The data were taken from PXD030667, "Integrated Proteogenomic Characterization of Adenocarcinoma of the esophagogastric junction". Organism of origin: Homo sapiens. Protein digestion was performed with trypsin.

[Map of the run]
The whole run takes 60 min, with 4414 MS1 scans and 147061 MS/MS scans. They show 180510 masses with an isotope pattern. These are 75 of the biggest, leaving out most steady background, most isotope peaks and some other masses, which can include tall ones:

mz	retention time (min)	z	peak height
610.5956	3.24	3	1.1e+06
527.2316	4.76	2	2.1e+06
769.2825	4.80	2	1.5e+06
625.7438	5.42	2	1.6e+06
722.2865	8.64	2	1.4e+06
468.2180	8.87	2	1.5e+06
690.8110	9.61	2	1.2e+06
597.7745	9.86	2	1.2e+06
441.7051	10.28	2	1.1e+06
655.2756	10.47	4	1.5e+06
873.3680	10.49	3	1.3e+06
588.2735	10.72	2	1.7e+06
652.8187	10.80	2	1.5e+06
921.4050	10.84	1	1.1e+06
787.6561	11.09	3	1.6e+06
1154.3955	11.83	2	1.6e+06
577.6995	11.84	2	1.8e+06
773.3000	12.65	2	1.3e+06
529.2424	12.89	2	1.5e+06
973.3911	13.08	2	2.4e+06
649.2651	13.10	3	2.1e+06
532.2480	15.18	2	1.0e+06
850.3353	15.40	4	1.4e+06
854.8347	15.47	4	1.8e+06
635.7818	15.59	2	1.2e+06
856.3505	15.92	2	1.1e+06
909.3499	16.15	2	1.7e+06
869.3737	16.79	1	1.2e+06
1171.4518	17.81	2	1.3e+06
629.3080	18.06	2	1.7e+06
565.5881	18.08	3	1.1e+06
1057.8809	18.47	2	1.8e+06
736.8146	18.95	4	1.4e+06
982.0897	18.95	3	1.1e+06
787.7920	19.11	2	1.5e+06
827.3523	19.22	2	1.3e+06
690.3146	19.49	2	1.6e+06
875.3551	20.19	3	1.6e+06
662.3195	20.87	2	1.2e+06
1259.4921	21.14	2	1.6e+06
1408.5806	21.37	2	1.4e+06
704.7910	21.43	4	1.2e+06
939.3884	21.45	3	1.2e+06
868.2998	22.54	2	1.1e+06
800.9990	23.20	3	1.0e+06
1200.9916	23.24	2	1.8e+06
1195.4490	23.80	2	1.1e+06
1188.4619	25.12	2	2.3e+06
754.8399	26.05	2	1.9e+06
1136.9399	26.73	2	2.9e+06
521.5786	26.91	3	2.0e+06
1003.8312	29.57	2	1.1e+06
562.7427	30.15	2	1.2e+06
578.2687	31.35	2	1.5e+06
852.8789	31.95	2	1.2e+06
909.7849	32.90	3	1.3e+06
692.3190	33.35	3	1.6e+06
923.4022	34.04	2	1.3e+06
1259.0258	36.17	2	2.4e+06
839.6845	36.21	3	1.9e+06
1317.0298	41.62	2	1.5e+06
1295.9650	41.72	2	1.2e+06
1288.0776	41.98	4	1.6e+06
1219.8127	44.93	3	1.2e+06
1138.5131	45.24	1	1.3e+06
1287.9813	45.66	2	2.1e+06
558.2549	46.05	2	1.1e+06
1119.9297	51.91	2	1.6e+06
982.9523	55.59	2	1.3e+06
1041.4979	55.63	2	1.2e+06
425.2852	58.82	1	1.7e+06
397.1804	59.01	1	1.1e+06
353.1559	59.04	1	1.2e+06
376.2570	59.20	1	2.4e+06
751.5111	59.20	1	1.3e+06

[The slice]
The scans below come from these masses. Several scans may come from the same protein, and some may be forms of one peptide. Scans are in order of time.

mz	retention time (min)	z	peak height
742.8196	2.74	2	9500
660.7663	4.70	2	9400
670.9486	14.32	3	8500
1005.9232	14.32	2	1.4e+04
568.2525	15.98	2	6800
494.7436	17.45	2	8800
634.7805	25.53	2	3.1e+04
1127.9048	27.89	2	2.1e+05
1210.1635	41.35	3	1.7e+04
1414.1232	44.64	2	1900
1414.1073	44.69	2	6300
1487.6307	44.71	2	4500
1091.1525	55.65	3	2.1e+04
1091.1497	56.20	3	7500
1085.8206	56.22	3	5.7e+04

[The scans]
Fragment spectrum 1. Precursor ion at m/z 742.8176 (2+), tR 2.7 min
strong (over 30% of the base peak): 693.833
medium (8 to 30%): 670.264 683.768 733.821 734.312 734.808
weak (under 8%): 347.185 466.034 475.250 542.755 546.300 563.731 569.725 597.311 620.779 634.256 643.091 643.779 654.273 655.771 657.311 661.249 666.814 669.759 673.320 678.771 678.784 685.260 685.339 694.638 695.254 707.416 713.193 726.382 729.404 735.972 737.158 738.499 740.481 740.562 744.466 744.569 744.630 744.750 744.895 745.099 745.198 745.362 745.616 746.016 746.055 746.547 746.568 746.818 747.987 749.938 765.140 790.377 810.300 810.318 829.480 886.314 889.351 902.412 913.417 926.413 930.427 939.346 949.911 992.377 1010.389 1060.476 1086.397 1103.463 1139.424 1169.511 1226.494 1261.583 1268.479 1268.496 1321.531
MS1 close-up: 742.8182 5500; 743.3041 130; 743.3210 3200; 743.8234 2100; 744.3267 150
Call: KRNS(+79.97)EDEAQEAK [0.99]
Protein: NBAS subunit of NRZ tethering complex (NBAS, A2RRP1)
Assigned peaks:
* 475.250 = y4+
* 1086.397 = y9+
* 678.771 = y11++
* 810.318 = b6+
* 939.346 = b7+
* 1010.389 = b8+
* 569.725 = b9++
* 634.256 = b10++
* 669.759 = b11++
* 657.311 = y6-H2O+
* 670.264 = y11-NH3++
* 597.311 = b5-H3PO4+
* 992.377 = b8-H2O+
* 1169.511 = b10-H3PO4+
* 620.779 = b11-H3PO4++
* 661.249 = b11-NH3++
* 693.833 = prec-H3PO4++
* 733.821 = prec-H2O++
* 734.312 = prec-NH3++
* 734.808 = prec-NH3++ M+1

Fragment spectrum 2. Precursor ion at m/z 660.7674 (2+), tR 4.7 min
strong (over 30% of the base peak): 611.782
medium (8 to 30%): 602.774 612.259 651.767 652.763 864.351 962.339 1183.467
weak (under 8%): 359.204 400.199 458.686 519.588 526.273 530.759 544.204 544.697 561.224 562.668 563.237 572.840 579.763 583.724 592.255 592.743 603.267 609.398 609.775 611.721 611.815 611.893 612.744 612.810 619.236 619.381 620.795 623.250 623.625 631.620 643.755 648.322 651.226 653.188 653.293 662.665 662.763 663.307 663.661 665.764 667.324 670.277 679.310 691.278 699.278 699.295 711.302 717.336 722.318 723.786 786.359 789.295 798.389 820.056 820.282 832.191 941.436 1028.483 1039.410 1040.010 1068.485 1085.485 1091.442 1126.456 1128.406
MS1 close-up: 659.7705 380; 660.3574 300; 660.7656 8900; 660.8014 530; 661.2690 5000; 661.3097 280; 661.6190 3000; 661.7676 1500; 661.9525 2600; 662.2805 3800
Call: HGSGSGQSPS(+79.97)PSR [0.70]; or HGSGSGQS(+79.97)PSPSR [0.15]; or anything else [0.15]
Protein: Hornerin (HRNR, Q86YZ3), a common contaminant
Assigned peaks (first sequence):
* 359.204 = y3+
* 623.250 = y5+
* 1039.410 = y10+
* 1126.456 = y11+
* 1183.467 = y12+
* 962.339 = b10+
* 941.436 = y10-H3PO4+
* 1028.483 = y11-H3PO4+
* 1085.485 = y12-H3PO4+
* 583.724 = y12-NH3++
* 864.351 = b10-H3PO4+
* 1128.406 = b12-H2O+
* 611.782 = prec-H3PO4++
* 651.767 = prec-H2O++

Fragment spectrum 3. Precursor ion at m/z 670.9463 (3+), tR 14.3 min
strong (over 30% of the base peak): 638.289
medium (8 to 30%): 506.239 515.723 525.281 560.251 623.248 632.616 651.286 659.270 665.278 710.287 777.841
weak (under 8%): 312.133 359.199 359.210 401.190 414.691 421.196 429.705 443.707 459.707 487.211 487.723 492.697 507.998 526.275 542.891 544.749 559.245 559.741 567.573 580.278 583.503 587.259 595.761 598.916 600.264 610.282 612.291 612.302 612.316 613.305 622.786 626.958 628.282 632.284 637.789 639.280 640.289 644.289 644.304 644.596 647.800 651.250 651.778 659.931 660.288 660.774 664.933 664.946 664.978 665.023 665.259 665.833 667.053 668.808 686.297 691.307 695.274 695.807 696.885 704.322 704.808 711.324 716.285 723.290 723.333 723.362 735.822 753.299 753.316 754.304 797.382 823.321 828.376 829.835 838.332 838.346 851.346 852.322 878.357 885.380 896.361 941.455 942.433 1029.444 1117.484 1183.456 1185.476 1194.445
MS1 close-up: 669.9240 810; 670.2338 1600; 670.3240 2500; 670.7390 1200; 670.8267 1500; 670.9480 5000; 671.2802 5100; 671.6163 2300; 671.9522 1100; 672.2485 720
Call: (-17.03)-QSLGHGQHGSGSGQSPS(+79.97)PSR [0.90]; or (-17.03)-QSLGHGQHGSGSGQSPSPS(+79.97)R [0.10]
Protein: Hornerin (HRNR, Q86YZ3), a common contaminant
Assigned peaks (first sequence):
* 359.199 = y3+
* 623.248 = y5+
* 312.133 = y5++
* 710.287 = y6+
* 838.346 = y7+
* 1183.456 = y12+
* 660.774 = y13++
* 753.316 = y15++
* 506.239 = b5+
* 691.307 = b7+
* 828.376 = b8+
* 414.691 = b8++
* 885.380 = b9+
* 1029.444 = b11+
* 587.259 = b13++
* 651.286 = b14++
* 525.281 = y5-H3PO4+
* 612.316 = y6-H3PO4+
* 797.382 = y8-H3PO4+
* 878.357 = y8-NH3+
* 941.455 = y10-H3PO4+
* 651.778 = y13-H2O++
* 716.285 = y14-NH3++
* 704.322 = y15-H3PO4++
* 686.297 = b15-NH3++
* 777.841 = b17-H3PO4++
* 638.289 = prec-H3PO4+++
* 664.946 = prec-H2O+++
* 665.278 = prec-NH3+++

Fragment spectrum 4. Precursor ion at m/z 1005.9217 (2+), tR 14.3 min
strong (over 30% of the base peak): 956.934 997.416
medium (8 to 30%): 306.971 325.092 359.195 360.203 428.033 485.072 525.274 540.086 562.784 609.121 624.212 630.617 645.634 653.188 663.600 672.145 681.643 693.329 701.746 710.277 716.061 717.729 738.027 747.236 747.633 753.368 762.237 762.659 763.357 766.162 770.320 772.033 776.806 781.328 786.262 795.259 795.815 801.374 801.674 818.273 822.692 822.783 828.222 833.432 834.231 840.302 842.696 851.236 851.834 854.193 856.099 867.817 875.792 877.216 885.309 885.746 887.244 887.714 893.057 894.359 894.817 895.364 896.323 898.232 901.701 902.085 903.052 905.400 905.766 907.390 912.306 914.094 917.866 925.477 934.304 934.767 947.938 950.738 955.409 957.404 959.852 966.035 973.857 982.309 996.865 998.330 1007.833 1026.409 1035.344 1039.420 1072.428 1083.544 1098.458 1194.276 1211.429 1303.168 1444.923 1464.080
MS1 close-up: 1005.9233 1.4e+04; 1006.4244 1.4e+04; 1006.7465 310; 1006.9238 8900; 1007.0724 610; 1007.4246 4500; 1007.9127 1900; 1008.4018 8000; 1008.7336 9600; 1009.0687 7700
Call: (-17.03)-QSLGHGQHGSGSGQSPS(+79.97)PSR [0.50]; or (-17.03)-QSLGHGQHGSGSGQSPSPS(+79.97)R [0.25]; or (-17.03)-QSLGHGQHGSGSGQS(+79.97)PSPSR [0.15]
Protein: Hornerin (HRNR, Q86YZ3), a common contaminant
Assigned peaks (first sequence):
* 710.277 = y6+
* 895.364 = y8+
* 1039.420 = y10+
* 525.274 = y5-H3PO4+
* 801.374 = y17-H3PO4++
* 955.409 = b10-NH3+
* 1098.458 = b12-H2O+
* 956.934 = prec-H3PO4++
* 997.416 = prec-NH3++

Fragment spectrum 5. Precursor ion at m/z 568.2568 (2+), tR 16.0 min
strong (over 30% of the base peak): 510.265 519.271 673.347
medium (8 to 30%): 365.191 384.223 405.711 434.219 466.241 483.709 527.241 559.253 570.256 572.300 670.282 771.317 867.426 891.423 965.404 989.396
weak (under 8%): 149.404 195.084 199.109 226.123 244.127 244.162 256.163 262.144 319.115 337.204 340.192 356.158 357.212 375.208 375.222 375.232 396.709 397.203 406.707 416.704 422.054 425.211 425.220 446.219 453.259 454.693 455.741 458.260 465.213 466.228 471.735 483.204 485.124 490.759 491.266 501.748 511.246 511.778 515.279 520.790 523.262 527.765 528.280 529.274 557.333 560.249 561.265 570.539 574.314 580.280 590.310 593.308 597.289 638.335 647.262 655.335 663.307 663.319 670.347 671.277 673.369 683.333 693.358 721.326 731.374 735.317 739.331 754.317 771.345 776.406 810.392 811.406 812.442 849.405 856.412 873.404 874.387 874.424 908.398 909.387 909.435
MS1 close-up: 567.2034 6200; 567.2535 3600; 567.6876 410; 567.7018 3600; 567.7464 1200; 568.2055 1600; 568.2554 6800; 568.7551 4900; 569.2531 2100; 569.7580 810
Call: GLGHTGGT(+79.97)LDK [0.99]
Protein: Thymidine phosphorylase (TYMP, P19971)
Assigned peaks:
* 262.144 = y2+
* 375.222 = y3+
* 670.282 = y6+
* 771.317 = y7+
* 908.398 = y8+
* 454.693 = y8++
* 965.404 = y9+
* 483.204 = y9++
* 365.191 = b4+
* 466.241 = b5+
* 523.262 = b6+
* 580.280 = b7+
* 874.387 = b9+
* 989.396 = b10+
* 244.127 = y2-H2O+
* 357.212 = y3-H2O+
* 458.260 = y4-H3PO4+
* 515.279 = y5-H3PO4+
* 572.300 = y6-H3PO4+
* 673.347 = y7-H3PO4+
* 405.711 = y8-H3PO4++
* 867.426 = y9-H3PO4+
* 434.219 = y9-H3PO4++
* 490.759 = y10-H3PO4++
* 663.319 = b8-H3PO4+
* 776.406 = b9-H3PO4+
* 891.423 = b10-H3PO4+
* 446.219 = b10-H3PO4++
* 519.271 = prec-H3PO4++
* 559.253 = prec-H2O++

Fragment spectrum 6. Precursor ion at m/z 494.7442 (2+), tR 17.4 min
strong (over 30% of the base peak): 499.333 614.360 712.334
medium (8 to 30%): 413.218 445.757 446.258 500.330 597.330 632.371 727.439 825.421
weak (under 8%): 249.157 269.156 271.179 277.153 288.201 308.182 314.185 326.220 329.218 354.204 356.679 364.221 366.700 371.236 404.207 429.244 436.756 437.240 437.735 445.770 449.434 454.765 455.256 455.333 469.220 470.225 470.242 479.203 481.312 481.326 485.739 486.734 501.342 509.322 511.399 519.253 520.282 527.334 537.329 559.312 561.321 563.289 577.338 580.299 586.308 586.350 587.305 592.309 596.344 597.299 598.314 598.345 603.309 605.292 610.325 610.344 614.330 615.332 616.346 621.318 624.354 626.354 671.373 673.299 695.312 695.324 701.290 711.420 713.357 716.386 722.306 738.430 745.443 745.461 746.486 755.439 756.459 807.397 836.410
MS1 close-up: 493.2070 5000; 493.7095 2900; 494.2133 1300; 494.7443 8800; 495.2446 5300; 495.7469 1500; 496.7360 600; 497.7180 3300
Call: YIDKT(+79.97)IR [0.99]
Protein: U6 snRNA-associated Sm-like protein LSm7 (LSM7, Q9UK45)
Assigned peaks:
* 288.201 = y2+
* 469.220 = y3+
* 712.334 = y5+
* 356.679 = y5++
* 825.421 = y6+
* 413.218 = y6++
* 277.153 = b2+
* 520.282 = b4+
* 701.290 = b5+
* 271.179 = y2-NH3+
* 371.236 = y3-H3PO4+
* 499.333 = y4-H3PO4+
* 614.360 = y5-H3PO4+
* 695.312 = y5-NH3+
* 727.439 = y6-H3PO4+
* 807.397 = y6-H2O+
* 364.221 = y6-H3PO4++
* 404.207 = y6-H2O++
* 603.309 = b5-H3PO4+
* 716.386 = b6-H3PO4+
* 249.157 = a2+
* 673.299 = a5+
* 445.757 = prec-H3PO4++
* 485.739 = prec-H2O++

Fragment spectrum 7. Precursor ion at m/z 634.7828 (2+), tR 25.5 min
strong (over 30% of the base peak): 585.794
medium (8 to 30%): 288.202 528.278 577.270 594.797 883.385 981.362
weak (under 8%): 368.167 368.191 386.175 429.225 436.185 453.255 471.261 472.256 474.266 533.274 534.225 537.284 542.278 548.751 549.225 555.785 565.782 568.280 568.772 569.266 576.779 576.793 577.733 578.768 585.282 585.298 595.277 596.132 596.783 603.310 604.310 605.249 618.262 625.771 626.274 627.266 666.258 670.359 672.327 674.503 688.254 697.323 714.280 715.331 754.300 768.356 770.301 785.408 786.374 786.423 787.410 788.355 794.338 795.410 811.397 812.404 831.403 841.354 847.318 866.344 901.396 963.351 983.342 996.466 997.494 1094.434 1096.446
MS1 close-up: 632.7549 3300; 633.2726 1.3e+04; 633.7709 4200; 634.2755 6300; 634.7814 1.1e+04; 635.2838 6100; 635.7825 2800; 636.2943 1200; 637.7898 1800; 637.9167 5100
Call: DGGRLS(+79.97)EADIR [0.99]
Protein: Thymidine phosphorylase (TYMP, P19971)
Assigned peaks:
* 288.202 = y2+
* 474.266 = y4+
* 603.310 = y5+
* 770.301 = y6+
* 883.385 = y7+
* 548.751 = y9++
* 577.270 = y10++
* 386.175 = b4+
* 666.258 = b6+
* 866.344 = b8+
* 981.362 = b9+
* 1094.434 = b10+
* 585.298 = y5-H2O+
* 672.327 = y6-H3PO4+
* 785.408 = y7-H3PO4+
* 471.261 = y8-H3PO4++
* 528.278 = y10-H3PO4++
* 368.167 = b4-H2O+
* 568.280 = b6-H3PO4+
* 697.323 = b7-H3PO4+
* 768.356 = b8-H3PO4+
* 963.351 = b9-H2O+
* 996.466 = b10-H3PO4+
* 585.794 = prec-H3PO4++
* 625.771 = prec-H2O++
* 626.274 = prec-NH3++

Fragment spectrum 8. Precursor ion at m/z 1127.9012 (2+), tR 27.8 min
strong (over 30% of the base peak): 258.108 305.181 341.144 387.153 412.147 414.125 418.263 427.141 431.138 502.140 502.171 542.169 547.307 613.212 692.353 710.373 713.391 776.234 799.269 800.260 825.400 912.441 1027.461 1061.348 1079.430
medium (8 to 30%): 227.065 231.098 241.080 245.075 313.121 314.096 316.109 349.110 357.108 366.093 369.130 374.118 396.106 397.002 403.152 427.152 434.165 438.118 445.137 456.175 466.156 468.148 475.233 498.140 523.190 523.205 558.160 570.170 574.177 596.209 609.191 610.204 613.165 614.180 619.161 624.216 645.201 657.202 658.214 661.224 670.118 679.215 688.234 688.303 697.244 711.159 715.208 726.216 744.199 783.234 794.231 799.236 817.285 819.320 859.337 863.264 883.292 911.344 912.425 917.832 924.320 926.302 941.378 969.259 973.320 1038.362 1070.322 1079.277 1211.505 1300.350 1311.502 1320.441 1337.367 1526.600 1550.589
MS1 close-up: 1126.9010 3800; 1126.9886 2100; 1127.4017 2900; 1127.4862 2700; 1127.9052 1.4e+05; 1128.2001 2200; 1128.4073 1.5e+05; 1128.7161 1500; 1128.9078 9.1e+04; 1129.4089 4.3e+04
Call: AGEEDEGEEDS(+79.97)DSDYEISAK [0.99]
Protein: NBAS subunit of NRZ tethering complex (NBAS, A2RRP1)
Assigned peaks:
* 305.181 = y3+
* 418.263 = y4+
* 547.307 = y5+
* 710.373 = y6+
* 825.400 = y7+
* 912.425 = y8+
* 1027.461 = y9+
* 258.108 = b3+
* 387.153 = b4+
* 502.171 = b5+
* 688.234 = b7+
* 817.285 = b8+
* 1061.348 = b10+
* 692.353 = y6-H2O+
* 1211.505 = y11-H3PO4+
* 1526.600 = y14-H3PO4+
* 926.302 = y16-NH3++
* 613.212 = b6-H2O+
* 799.269 = b8-H2O+
* 374.118 = EED internal
* 431.138 = GEED internal

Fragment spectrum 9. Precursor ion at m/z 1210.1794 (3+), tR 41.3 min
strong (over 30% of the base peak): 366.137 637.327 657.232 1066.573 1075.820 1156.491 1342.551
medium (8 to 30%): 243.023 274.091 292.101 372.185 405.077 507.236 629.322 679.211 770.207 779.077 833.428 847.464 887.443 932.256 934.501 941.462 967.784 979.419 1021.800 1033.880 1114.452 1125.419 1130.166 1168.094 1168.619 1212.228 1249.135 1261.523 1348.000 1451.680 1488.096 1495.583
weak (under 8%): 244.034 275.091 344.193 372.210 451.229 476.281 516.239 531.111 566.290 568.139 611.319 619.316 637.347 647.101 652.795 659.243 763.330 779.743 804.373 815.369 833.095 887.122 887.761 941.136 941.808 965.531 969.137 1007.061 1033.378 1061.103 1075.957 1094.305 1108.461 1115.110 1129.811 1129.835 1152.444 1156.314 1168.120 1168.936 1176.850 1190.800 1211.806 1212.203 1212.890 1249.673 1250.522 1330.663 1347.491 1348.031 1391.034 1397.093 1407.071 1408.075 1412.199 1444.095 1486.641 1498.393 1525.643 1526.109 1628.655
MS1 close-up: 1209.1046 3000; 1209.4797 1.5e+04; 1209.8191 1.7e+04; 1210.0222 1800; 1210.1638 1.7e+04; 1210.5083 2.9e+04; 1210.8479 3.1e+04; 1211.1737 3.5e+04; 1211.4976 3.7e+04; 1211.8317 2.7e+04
Call: none found

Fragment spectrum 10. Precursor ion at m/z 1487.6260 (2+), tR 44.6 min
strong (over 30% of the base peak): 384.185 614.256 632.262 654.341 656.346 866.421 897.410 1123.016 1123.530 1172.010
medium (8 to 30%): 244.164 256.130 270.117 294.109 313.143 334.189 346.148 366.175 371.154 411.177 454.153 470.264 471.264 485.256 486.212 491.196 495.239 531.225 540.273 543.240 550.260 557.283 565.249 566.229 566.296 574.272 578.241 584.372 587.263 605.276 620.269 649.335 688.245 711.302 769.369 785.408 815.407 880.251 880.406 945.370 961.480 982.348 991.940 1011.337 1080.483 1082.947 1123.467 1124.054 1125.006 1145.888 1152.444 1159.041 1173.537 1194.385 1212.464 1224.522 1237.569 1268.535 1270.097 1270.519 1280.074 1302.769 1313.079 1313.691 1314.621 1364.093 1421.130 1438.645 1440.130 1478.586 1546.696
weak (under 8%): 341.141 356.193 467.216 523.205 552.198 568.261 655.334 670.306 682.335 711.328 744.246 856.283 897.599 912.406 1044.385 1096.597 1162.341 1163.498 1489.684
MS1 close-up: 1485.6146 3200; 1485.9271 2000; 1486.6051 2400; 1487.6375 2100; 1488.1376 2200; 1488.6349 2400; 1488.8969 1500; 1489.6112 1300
Call: M(+15.99)TPGTGAPPAPGDFSGEGS(+79.97)QGLPDPSPEPK [0.75]; or M(+15.99)TPGTGAPPAPGDFS(+79.97)GEGSQGLPDPSPEPK [0.15]
Protein: Thymidine phosphorylase (TYMP, P19971)
Assigned peaks (first sequence):
* 244.164 = y2+
* 470.264 = y4+
* 557.283 = y5+
* 654.341 = y6+
* 769.369 = y7+
* 866.421 = y8+
* 1123.467 = y22++
* 1172.010 = y23++
* 346.148 = b3+
* 632.262 = b7+
* 897.410 = b10+
* 540.273 = y5-NH3+
* 961.480 = y9-H2O+
* 1123.016 = y23-H3PO4++
* 1163.498 = y23-NH3++
* 1237.569 = y26-H3PO4++
* 1314.621 = y28-H3PO4++
* 614.256 = b7-H2O+
* 711.302 = b8-H2O+
* 1438.645 = prec-H3PO4++
* 256.130 = TPG internal
* 341.141 = APGD internal
* 384.185 = PGTGA internal

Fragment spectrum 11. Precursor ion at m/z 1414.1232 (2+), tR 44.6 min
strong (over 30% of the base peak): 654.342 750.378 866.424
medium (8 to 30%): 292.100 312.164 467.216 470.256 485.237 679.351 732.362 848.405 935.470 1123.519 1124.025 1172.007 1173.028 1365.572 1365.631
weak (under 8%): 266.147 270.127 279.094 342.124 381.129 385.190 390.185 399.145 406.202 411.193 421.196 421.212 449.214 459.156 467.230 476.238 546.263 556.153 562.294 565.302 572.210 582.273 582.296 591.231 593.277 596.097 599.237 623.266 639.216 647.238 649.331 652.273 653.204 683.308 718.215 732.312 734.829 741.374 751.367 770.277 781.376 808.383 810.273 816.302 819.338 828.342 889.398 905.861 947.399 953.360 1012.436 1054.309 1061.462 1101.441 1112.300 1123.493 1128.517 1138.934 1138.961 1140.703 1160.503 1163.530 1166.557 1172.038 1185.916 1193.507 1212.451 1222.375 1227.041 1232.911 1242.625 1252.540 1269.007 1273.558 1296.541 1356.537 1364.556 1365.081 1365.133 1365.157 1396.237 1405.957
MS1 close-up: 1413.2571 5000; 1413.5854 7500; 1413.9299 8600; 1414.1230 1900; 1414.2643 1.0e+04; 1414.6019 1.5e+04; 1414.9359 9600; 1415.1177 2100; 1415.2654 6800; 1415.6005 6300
Call: TPGTGAPPAPGDFSGEGS(+79.97)QGLPDPSPEPK [0.65]; or TPGTGAPPAPGDFS(+79.97)GEGSQGLPDPSPEPK [0.25]; or anything else [0.10]
Protein: Thymidine phosphorylase (TYMP, P19971)
Assigned peaks (first sequence):
* 470.256 = y4+
* 654.342 = y6+
* 866.424 = y8+
* 1123.493 = y22++
* 1172.007 = y23++
* 485.237 = b6+
* 582.296 = b7+
* 679.351 = b8+
* 750.378 = b9+
* 1166.557 = b13+
* 751.367 = y7-H2O+
* 848.405 = y8-H2O+
* 1227.041 = y25-H2O++
* 467.230 = b6-H2O+
* 732.362 = b9-H2O+
* 1365.133 = prec-H3PO4++
* 623.266 = PDPSPE internal

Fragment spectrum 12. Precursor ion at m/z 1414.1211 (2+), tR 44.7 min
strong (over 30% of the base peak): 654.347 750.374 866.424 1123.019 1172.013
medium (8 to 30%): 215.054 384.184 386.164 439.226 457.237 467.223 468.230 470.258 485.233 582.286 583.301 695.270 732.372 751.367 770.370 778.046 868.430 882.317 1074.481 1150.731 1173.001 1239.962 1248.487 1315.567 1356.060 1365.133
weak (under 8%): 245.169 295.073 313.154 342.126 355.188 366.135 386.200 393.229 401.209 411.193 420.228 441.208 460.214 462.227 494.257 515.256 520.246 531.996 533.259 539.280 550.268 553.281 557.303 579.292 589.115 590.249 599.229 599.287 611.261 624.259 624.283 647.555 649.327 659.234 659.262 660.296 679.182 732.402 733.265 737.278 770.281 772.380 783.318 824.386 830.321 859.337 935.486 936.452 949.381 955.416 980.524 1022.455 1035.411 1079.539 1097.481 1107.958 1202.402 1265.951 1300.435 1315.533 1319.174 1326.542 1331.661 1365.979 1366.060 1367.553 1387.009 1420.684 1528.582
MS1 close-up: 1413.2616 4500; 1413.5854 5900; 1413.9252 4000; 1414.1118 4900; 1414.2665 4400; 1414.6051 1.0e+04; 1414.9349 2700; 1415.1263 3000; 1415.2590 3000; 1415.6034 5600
Call: TPGTGAPPAPGDFSGEGS(+79.97)QGLPDPSPEPK [0.60]; or TPGTGAPPAPGDFS(+79.97)GEGSQGLPDPSPEPK [0.30]
Protein: Thymidine phosphorylase (TYMP, P19971)
Assigned peaks (first sequence):
* 470.258 = y4+
* 654.347 = y6+
* 866.424 = y8+
* 1172.013 = y23++
* 485.233 = b6+
* 582.286 = b7+
* 750.374 = b9+
* 539.280 = y5-H2O+
* 751.367 = y7-H2O+
* 1074.481 = y22-H3PO4++
* 1123.019 = y23-H3PO4++
* 467.223 = b6-H2O+
* 732.372 = b9-H2O+
* 457.237 = a6+
* 1365.133 = prec-H3PO4++
* 384.184 = PGTGA internal

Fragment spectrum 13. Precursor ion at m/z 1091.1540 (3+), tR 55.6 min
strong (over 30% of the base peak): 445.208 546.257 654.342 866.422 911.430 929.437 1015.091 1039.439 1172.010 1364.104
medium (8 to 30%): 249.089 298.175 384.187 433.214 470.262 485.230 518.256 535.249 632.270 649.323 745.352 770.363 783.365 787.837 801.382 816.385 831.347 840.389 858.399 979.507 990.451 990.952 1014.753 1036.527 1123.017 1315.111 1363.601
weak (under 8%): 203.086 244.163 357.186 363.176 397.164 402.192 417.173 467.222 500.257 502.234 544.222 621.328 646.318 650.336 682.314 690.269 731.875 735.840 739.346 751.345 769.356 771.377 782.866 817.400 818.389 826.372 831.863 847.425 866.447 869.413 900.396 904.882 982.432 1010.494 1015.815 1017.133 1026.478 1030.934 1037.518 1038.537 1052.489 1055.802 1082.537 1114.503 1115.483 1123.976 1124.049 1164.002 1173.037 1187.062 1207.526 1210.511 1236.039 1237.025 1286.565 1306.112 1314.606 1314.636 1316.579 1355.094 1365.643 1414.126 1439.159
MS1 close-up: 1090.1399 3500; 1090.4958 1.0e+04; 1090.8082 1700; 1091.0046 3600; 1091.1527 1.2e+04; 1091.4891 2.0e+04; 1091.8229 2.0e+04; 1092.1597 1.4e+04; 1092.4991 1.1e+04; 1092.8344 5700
Call: (+42.01)-AALM(+15.99)TPGTGAPPAPGDFSGEGS(+79.97)QGLPDPSPEPK [0.98]
Protein: Thymidine phosphorylase (TYMP, P19971)
Assigned peaks:
* 244.163 = y2+
* 470.262 = y4+
* 654.342 = y6+
* 866.422 = y8+
* 979.507 = y9+
* 1036.527 = y10+
* 787.837 = y15++
* 831.347 = y16++
* 904.882 = y17++
* 1039.439 = y20++
* 1172.010 = y23++
* 1207.526 = y24++
* 1236.039 = y25++
* 1286.565 = y26++
* 1363.601 = y28++
* 1414.126 = y29++
* 298.175 = b3+
* 445.208 = b4+
* 546.257 = b5+
* 801.382 = b8+
* 858.399 = b9+
* 929.437 = b10+
* 990.451 = y20-H3PO4++
* 1030.934 = y20-NH3++
* 1123.017 = y23-H3PO4++
* 1314.606 = y28-H3PO4++
* 1355.094 = y28-NH3++
* 682.314 = b7-H2O+
* 783.365 = b8-H2O+
* 840.389 = b9-H2O+
* 911.430 = b10-H2O+
* 249.089 = M(+15.99)T internal
* 384.187 = PGTGA internal
* 417.173 = PGDF internal
* 535.249 = PPAPGD internal
* 990.952 = y20-H3PO4++ M+1
* 1315.111 = y28-H3PO4++ M+1
* 1364.104 = y28++ M+1

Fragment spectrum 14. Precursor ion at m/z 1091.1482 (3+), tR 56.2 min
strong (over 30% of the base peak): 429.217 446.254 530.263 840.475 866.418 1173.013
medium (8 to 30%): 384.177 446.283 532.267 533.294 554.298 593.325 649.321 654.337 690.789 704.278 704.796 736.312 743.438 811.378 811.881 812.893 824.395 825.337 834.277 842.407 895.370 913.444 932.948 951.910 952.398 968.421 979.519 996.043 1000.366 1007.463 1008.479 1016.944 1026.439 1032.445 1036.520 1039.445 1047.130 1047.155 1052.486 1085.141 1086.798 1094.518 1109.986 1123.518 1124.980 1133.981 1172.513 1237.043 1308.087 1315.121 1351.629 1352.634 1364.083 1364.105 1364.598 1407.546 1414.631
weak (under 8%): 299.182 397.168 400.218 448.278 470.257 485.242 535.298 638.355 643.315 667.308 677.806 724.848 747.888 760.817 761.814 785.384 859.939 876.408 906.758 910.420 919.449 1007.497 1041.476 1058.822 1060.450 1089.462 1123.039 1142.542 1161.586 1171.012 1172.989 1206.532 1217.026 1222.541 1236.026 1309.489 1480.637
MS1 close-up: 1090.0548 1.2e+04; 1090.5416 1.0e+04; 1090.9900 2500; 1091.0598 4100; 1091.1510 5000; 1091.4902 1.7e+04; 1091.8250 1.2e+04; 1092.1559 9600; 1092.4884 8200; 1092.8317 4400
Call: (+42.01)-AALMTPGTGAPPAP(+15.99)GDFS(+79.97)GEGSQGLPDPSPEPK [0.35]; or (+42.01)-AALMTPGTGAP(+15.99)PAPGDFS(+79.97)GEGSQGLPDPSPEPK [0.30]; or (+42.01)-AALMTPGTGAPP(+15.99)APGDFS(+79.97)GEGSQGLPDPSPEPK [0.10]; or (+42.01)-AALM(+15.99)TPGTGAPPAPGDFSGEGS(+79.97)QGLPDPSPEPK [0.05]; or anything else [0.20]
Protein: Thymidine phosphorylase (TYMP, P19971)
Assigned peaks (first sequence):
* 470.257 = y4+
* 654.337 = y6+
* 866.418 = y8+
* 979.519 = y9+
* 1036.520 = y10+
* 429.217 = b4+
* 530.263 = b5+
* 785.384 = b8+
* 842.407 = b9+
* 913.444 = b10+
* 1171.012 = y23-H2O++
* 1206.532 = y24-H2O++
* 824.395 = b9-H2O+
* 1085.141 = prec-H2O+++
* 397.168 = PDPS internal

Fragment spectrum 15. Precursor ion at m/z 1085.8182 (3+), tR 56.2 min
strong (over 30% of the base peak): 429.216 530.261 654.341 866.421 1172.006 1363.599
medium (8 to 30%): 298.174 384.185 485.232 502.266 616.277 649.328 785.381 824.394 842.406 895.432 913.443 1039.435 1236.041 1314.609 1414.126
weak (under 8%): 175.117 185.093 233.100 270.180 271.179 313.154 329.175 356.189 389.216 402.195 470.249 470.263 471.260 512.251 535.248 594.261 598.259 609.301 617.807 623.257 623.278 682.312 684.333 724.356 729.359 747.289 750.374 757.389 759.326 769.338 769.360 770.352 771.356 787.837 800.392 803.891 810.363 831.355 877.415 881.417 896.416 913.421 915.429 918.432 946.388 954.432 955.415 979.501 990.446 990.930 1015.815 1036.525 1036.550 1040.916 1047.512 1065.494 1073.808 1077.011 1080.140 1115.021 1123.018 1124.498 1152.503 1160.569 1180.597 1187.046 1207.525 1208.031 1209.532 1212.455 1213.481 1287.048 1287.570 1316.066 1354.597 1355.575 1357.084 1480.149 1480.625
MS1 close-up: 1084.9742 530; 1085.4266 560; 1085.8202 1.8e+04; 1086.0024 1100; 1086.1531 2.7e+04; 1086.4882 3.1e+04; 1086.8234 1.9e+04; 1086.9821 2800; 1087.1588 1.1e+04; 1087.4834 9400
Compared with scan 13, this peptide measures about 16.01 Da lighter. Recurring here: that scan's y15++, y16++, y20++, y23++, y24++, y25++, y28++ and y29++. Shifted by that mass: that scan's b5+ to 530.261, b8+ to 785.381, b9+ to 842.406, b10+ to 913.443.
Call: (+42.01)-AALMTPGTGAPPAPGDFSGEGS(+79.97)QGLPDPSPEPK [0.95]
Protein: Thymidine phosphorylase (TYMP, P19971)
Assigned peaks:
* 470.263 = y4+
* 654.341 = y6+
* 769.360 = y7+
* 866.421 = y8+
* 979.501 = y9+
* 1036.525 = y10+
* 759.326 = y14++
* 787.837 = y15++
* 831.355 = y16++
* 1039.435 = y20++
* 1172.006 = y23++
* 1207.525 = y24++
* 1236.041 = y25++
* 1363.599 = y28++
* 1414.126 = y29++
* 185.093 = b2+
* 298.174 = b3+
* 429.216 = b4+
* 530.261 = b5+
* 684.333 = b7+
* 785.381 = b8+
* 842.406 = b9+
* 913.443 = b10+
* 913.421 = y18-H3PO4++
* 990.446 = y20-H3PO4++
* 1123.018 = y23-H3PO4++
* 1187.046 = y25-H3PO4++
* 1314.609 = y28-H3PO4++
* 1354.597 = y28-H2O++
* 512.251 = b5-H2O+
* 609.301 = b6-H2O+
* 824.394 = b9-H2O+
* 895.432 = b10-H2O+
* 1160.569 = b13-H2O+
* 270.180 = a3+
* 502.266 = a5+
* 757.389 = a8+
* 1080.140 = prec-NH3+++
* 384.185 = PGTGA internal
* 535.248 = PPAPGD internal
* 1208.031 = y24++ M+1

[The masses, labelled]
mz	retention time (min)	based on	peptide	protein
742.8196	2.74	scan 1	KRNS(+79.97)EDEAQEAK	NBAS
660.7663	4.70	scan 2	HGSGSGQSPS(+79.97)PSR (site uncertain)	HRNR, a contaminant
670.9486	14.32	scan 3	(-17.03)-QSLGHGQHGSGSGQSPS(+79.97)PSR (site uncertain)	HRNR, a contaminant
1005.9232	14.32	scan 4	(-17.03)-QSLGHGQHGSGSGQSPS(+79.97)PSR (site uncertain)	HRNR, a contaminant
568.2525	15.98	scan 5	GLGHTGGT(+79.97)LDK	TYMP
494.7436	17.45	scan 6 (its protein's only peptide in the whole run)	YIDKT(+79.97)IR	LSM7 (rests on one peptide)
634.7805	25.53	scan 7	DGGRLS(+79.97)EADIR	TYMP
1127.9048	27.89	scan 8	AGEEDEGEEDS(+79.97)DSDYEISAK	NBAS
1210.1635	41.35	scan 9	unknown	-
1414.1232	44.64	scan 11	TPGTGAPPAPGDFSGEGS(+79.97)QGLPDPSPEPK (site uncertain)	TYMP
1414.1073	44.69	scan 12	TPGTGAPPAPGDFSGEGS(+79.97)QGLPDPSPEPK (site uncertain)	TYMP
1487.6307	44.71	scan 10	M(+15.99)TPGTGAPPAPGDFSGEGS(+79.97)QGLPDPSPEPK (site uncertain)	TYMP
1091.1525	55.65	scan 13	(+42.01)-AALM(+15.99)TPGTGAPPAPGDFSGEGS(+79.97)QGLPDPSPEPK	TYMP
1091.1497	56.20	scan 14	(+42.01)-AALMTPGTGAPPAP(+15.99)GDFS(+79.97)GEGSQGLPDPSPEPK (site uncertain)	TYMP
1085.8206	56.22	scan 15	(+42.01)-AALMTPGTGAPPAPGDFSGEGS(+79.97)QGLPDPSPEPK	TYMP

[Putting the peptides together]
- Scans 1 and 8: 2 peptides of NBAS subunit of NRZ tethering complex (NBAS, A2RRP1). These scans cover residues 463-482 and 1934-1945 of its 2371 residues.
- Scans 2, 3 and 4: 2 peptides of Hornerin (HRNR, Q86YZ3), a common contaminant. These scans cover residues 533-545 and 992-1011 of its 2850 residues.
- Scans 5, 7, 10, 11, 12, 13, 14 and 15: 5 peptides of Thymidine phosphorylase (TYMP, P19971). These scans cover residues 2-34, 45-55 and 147-157 of its 482 residues.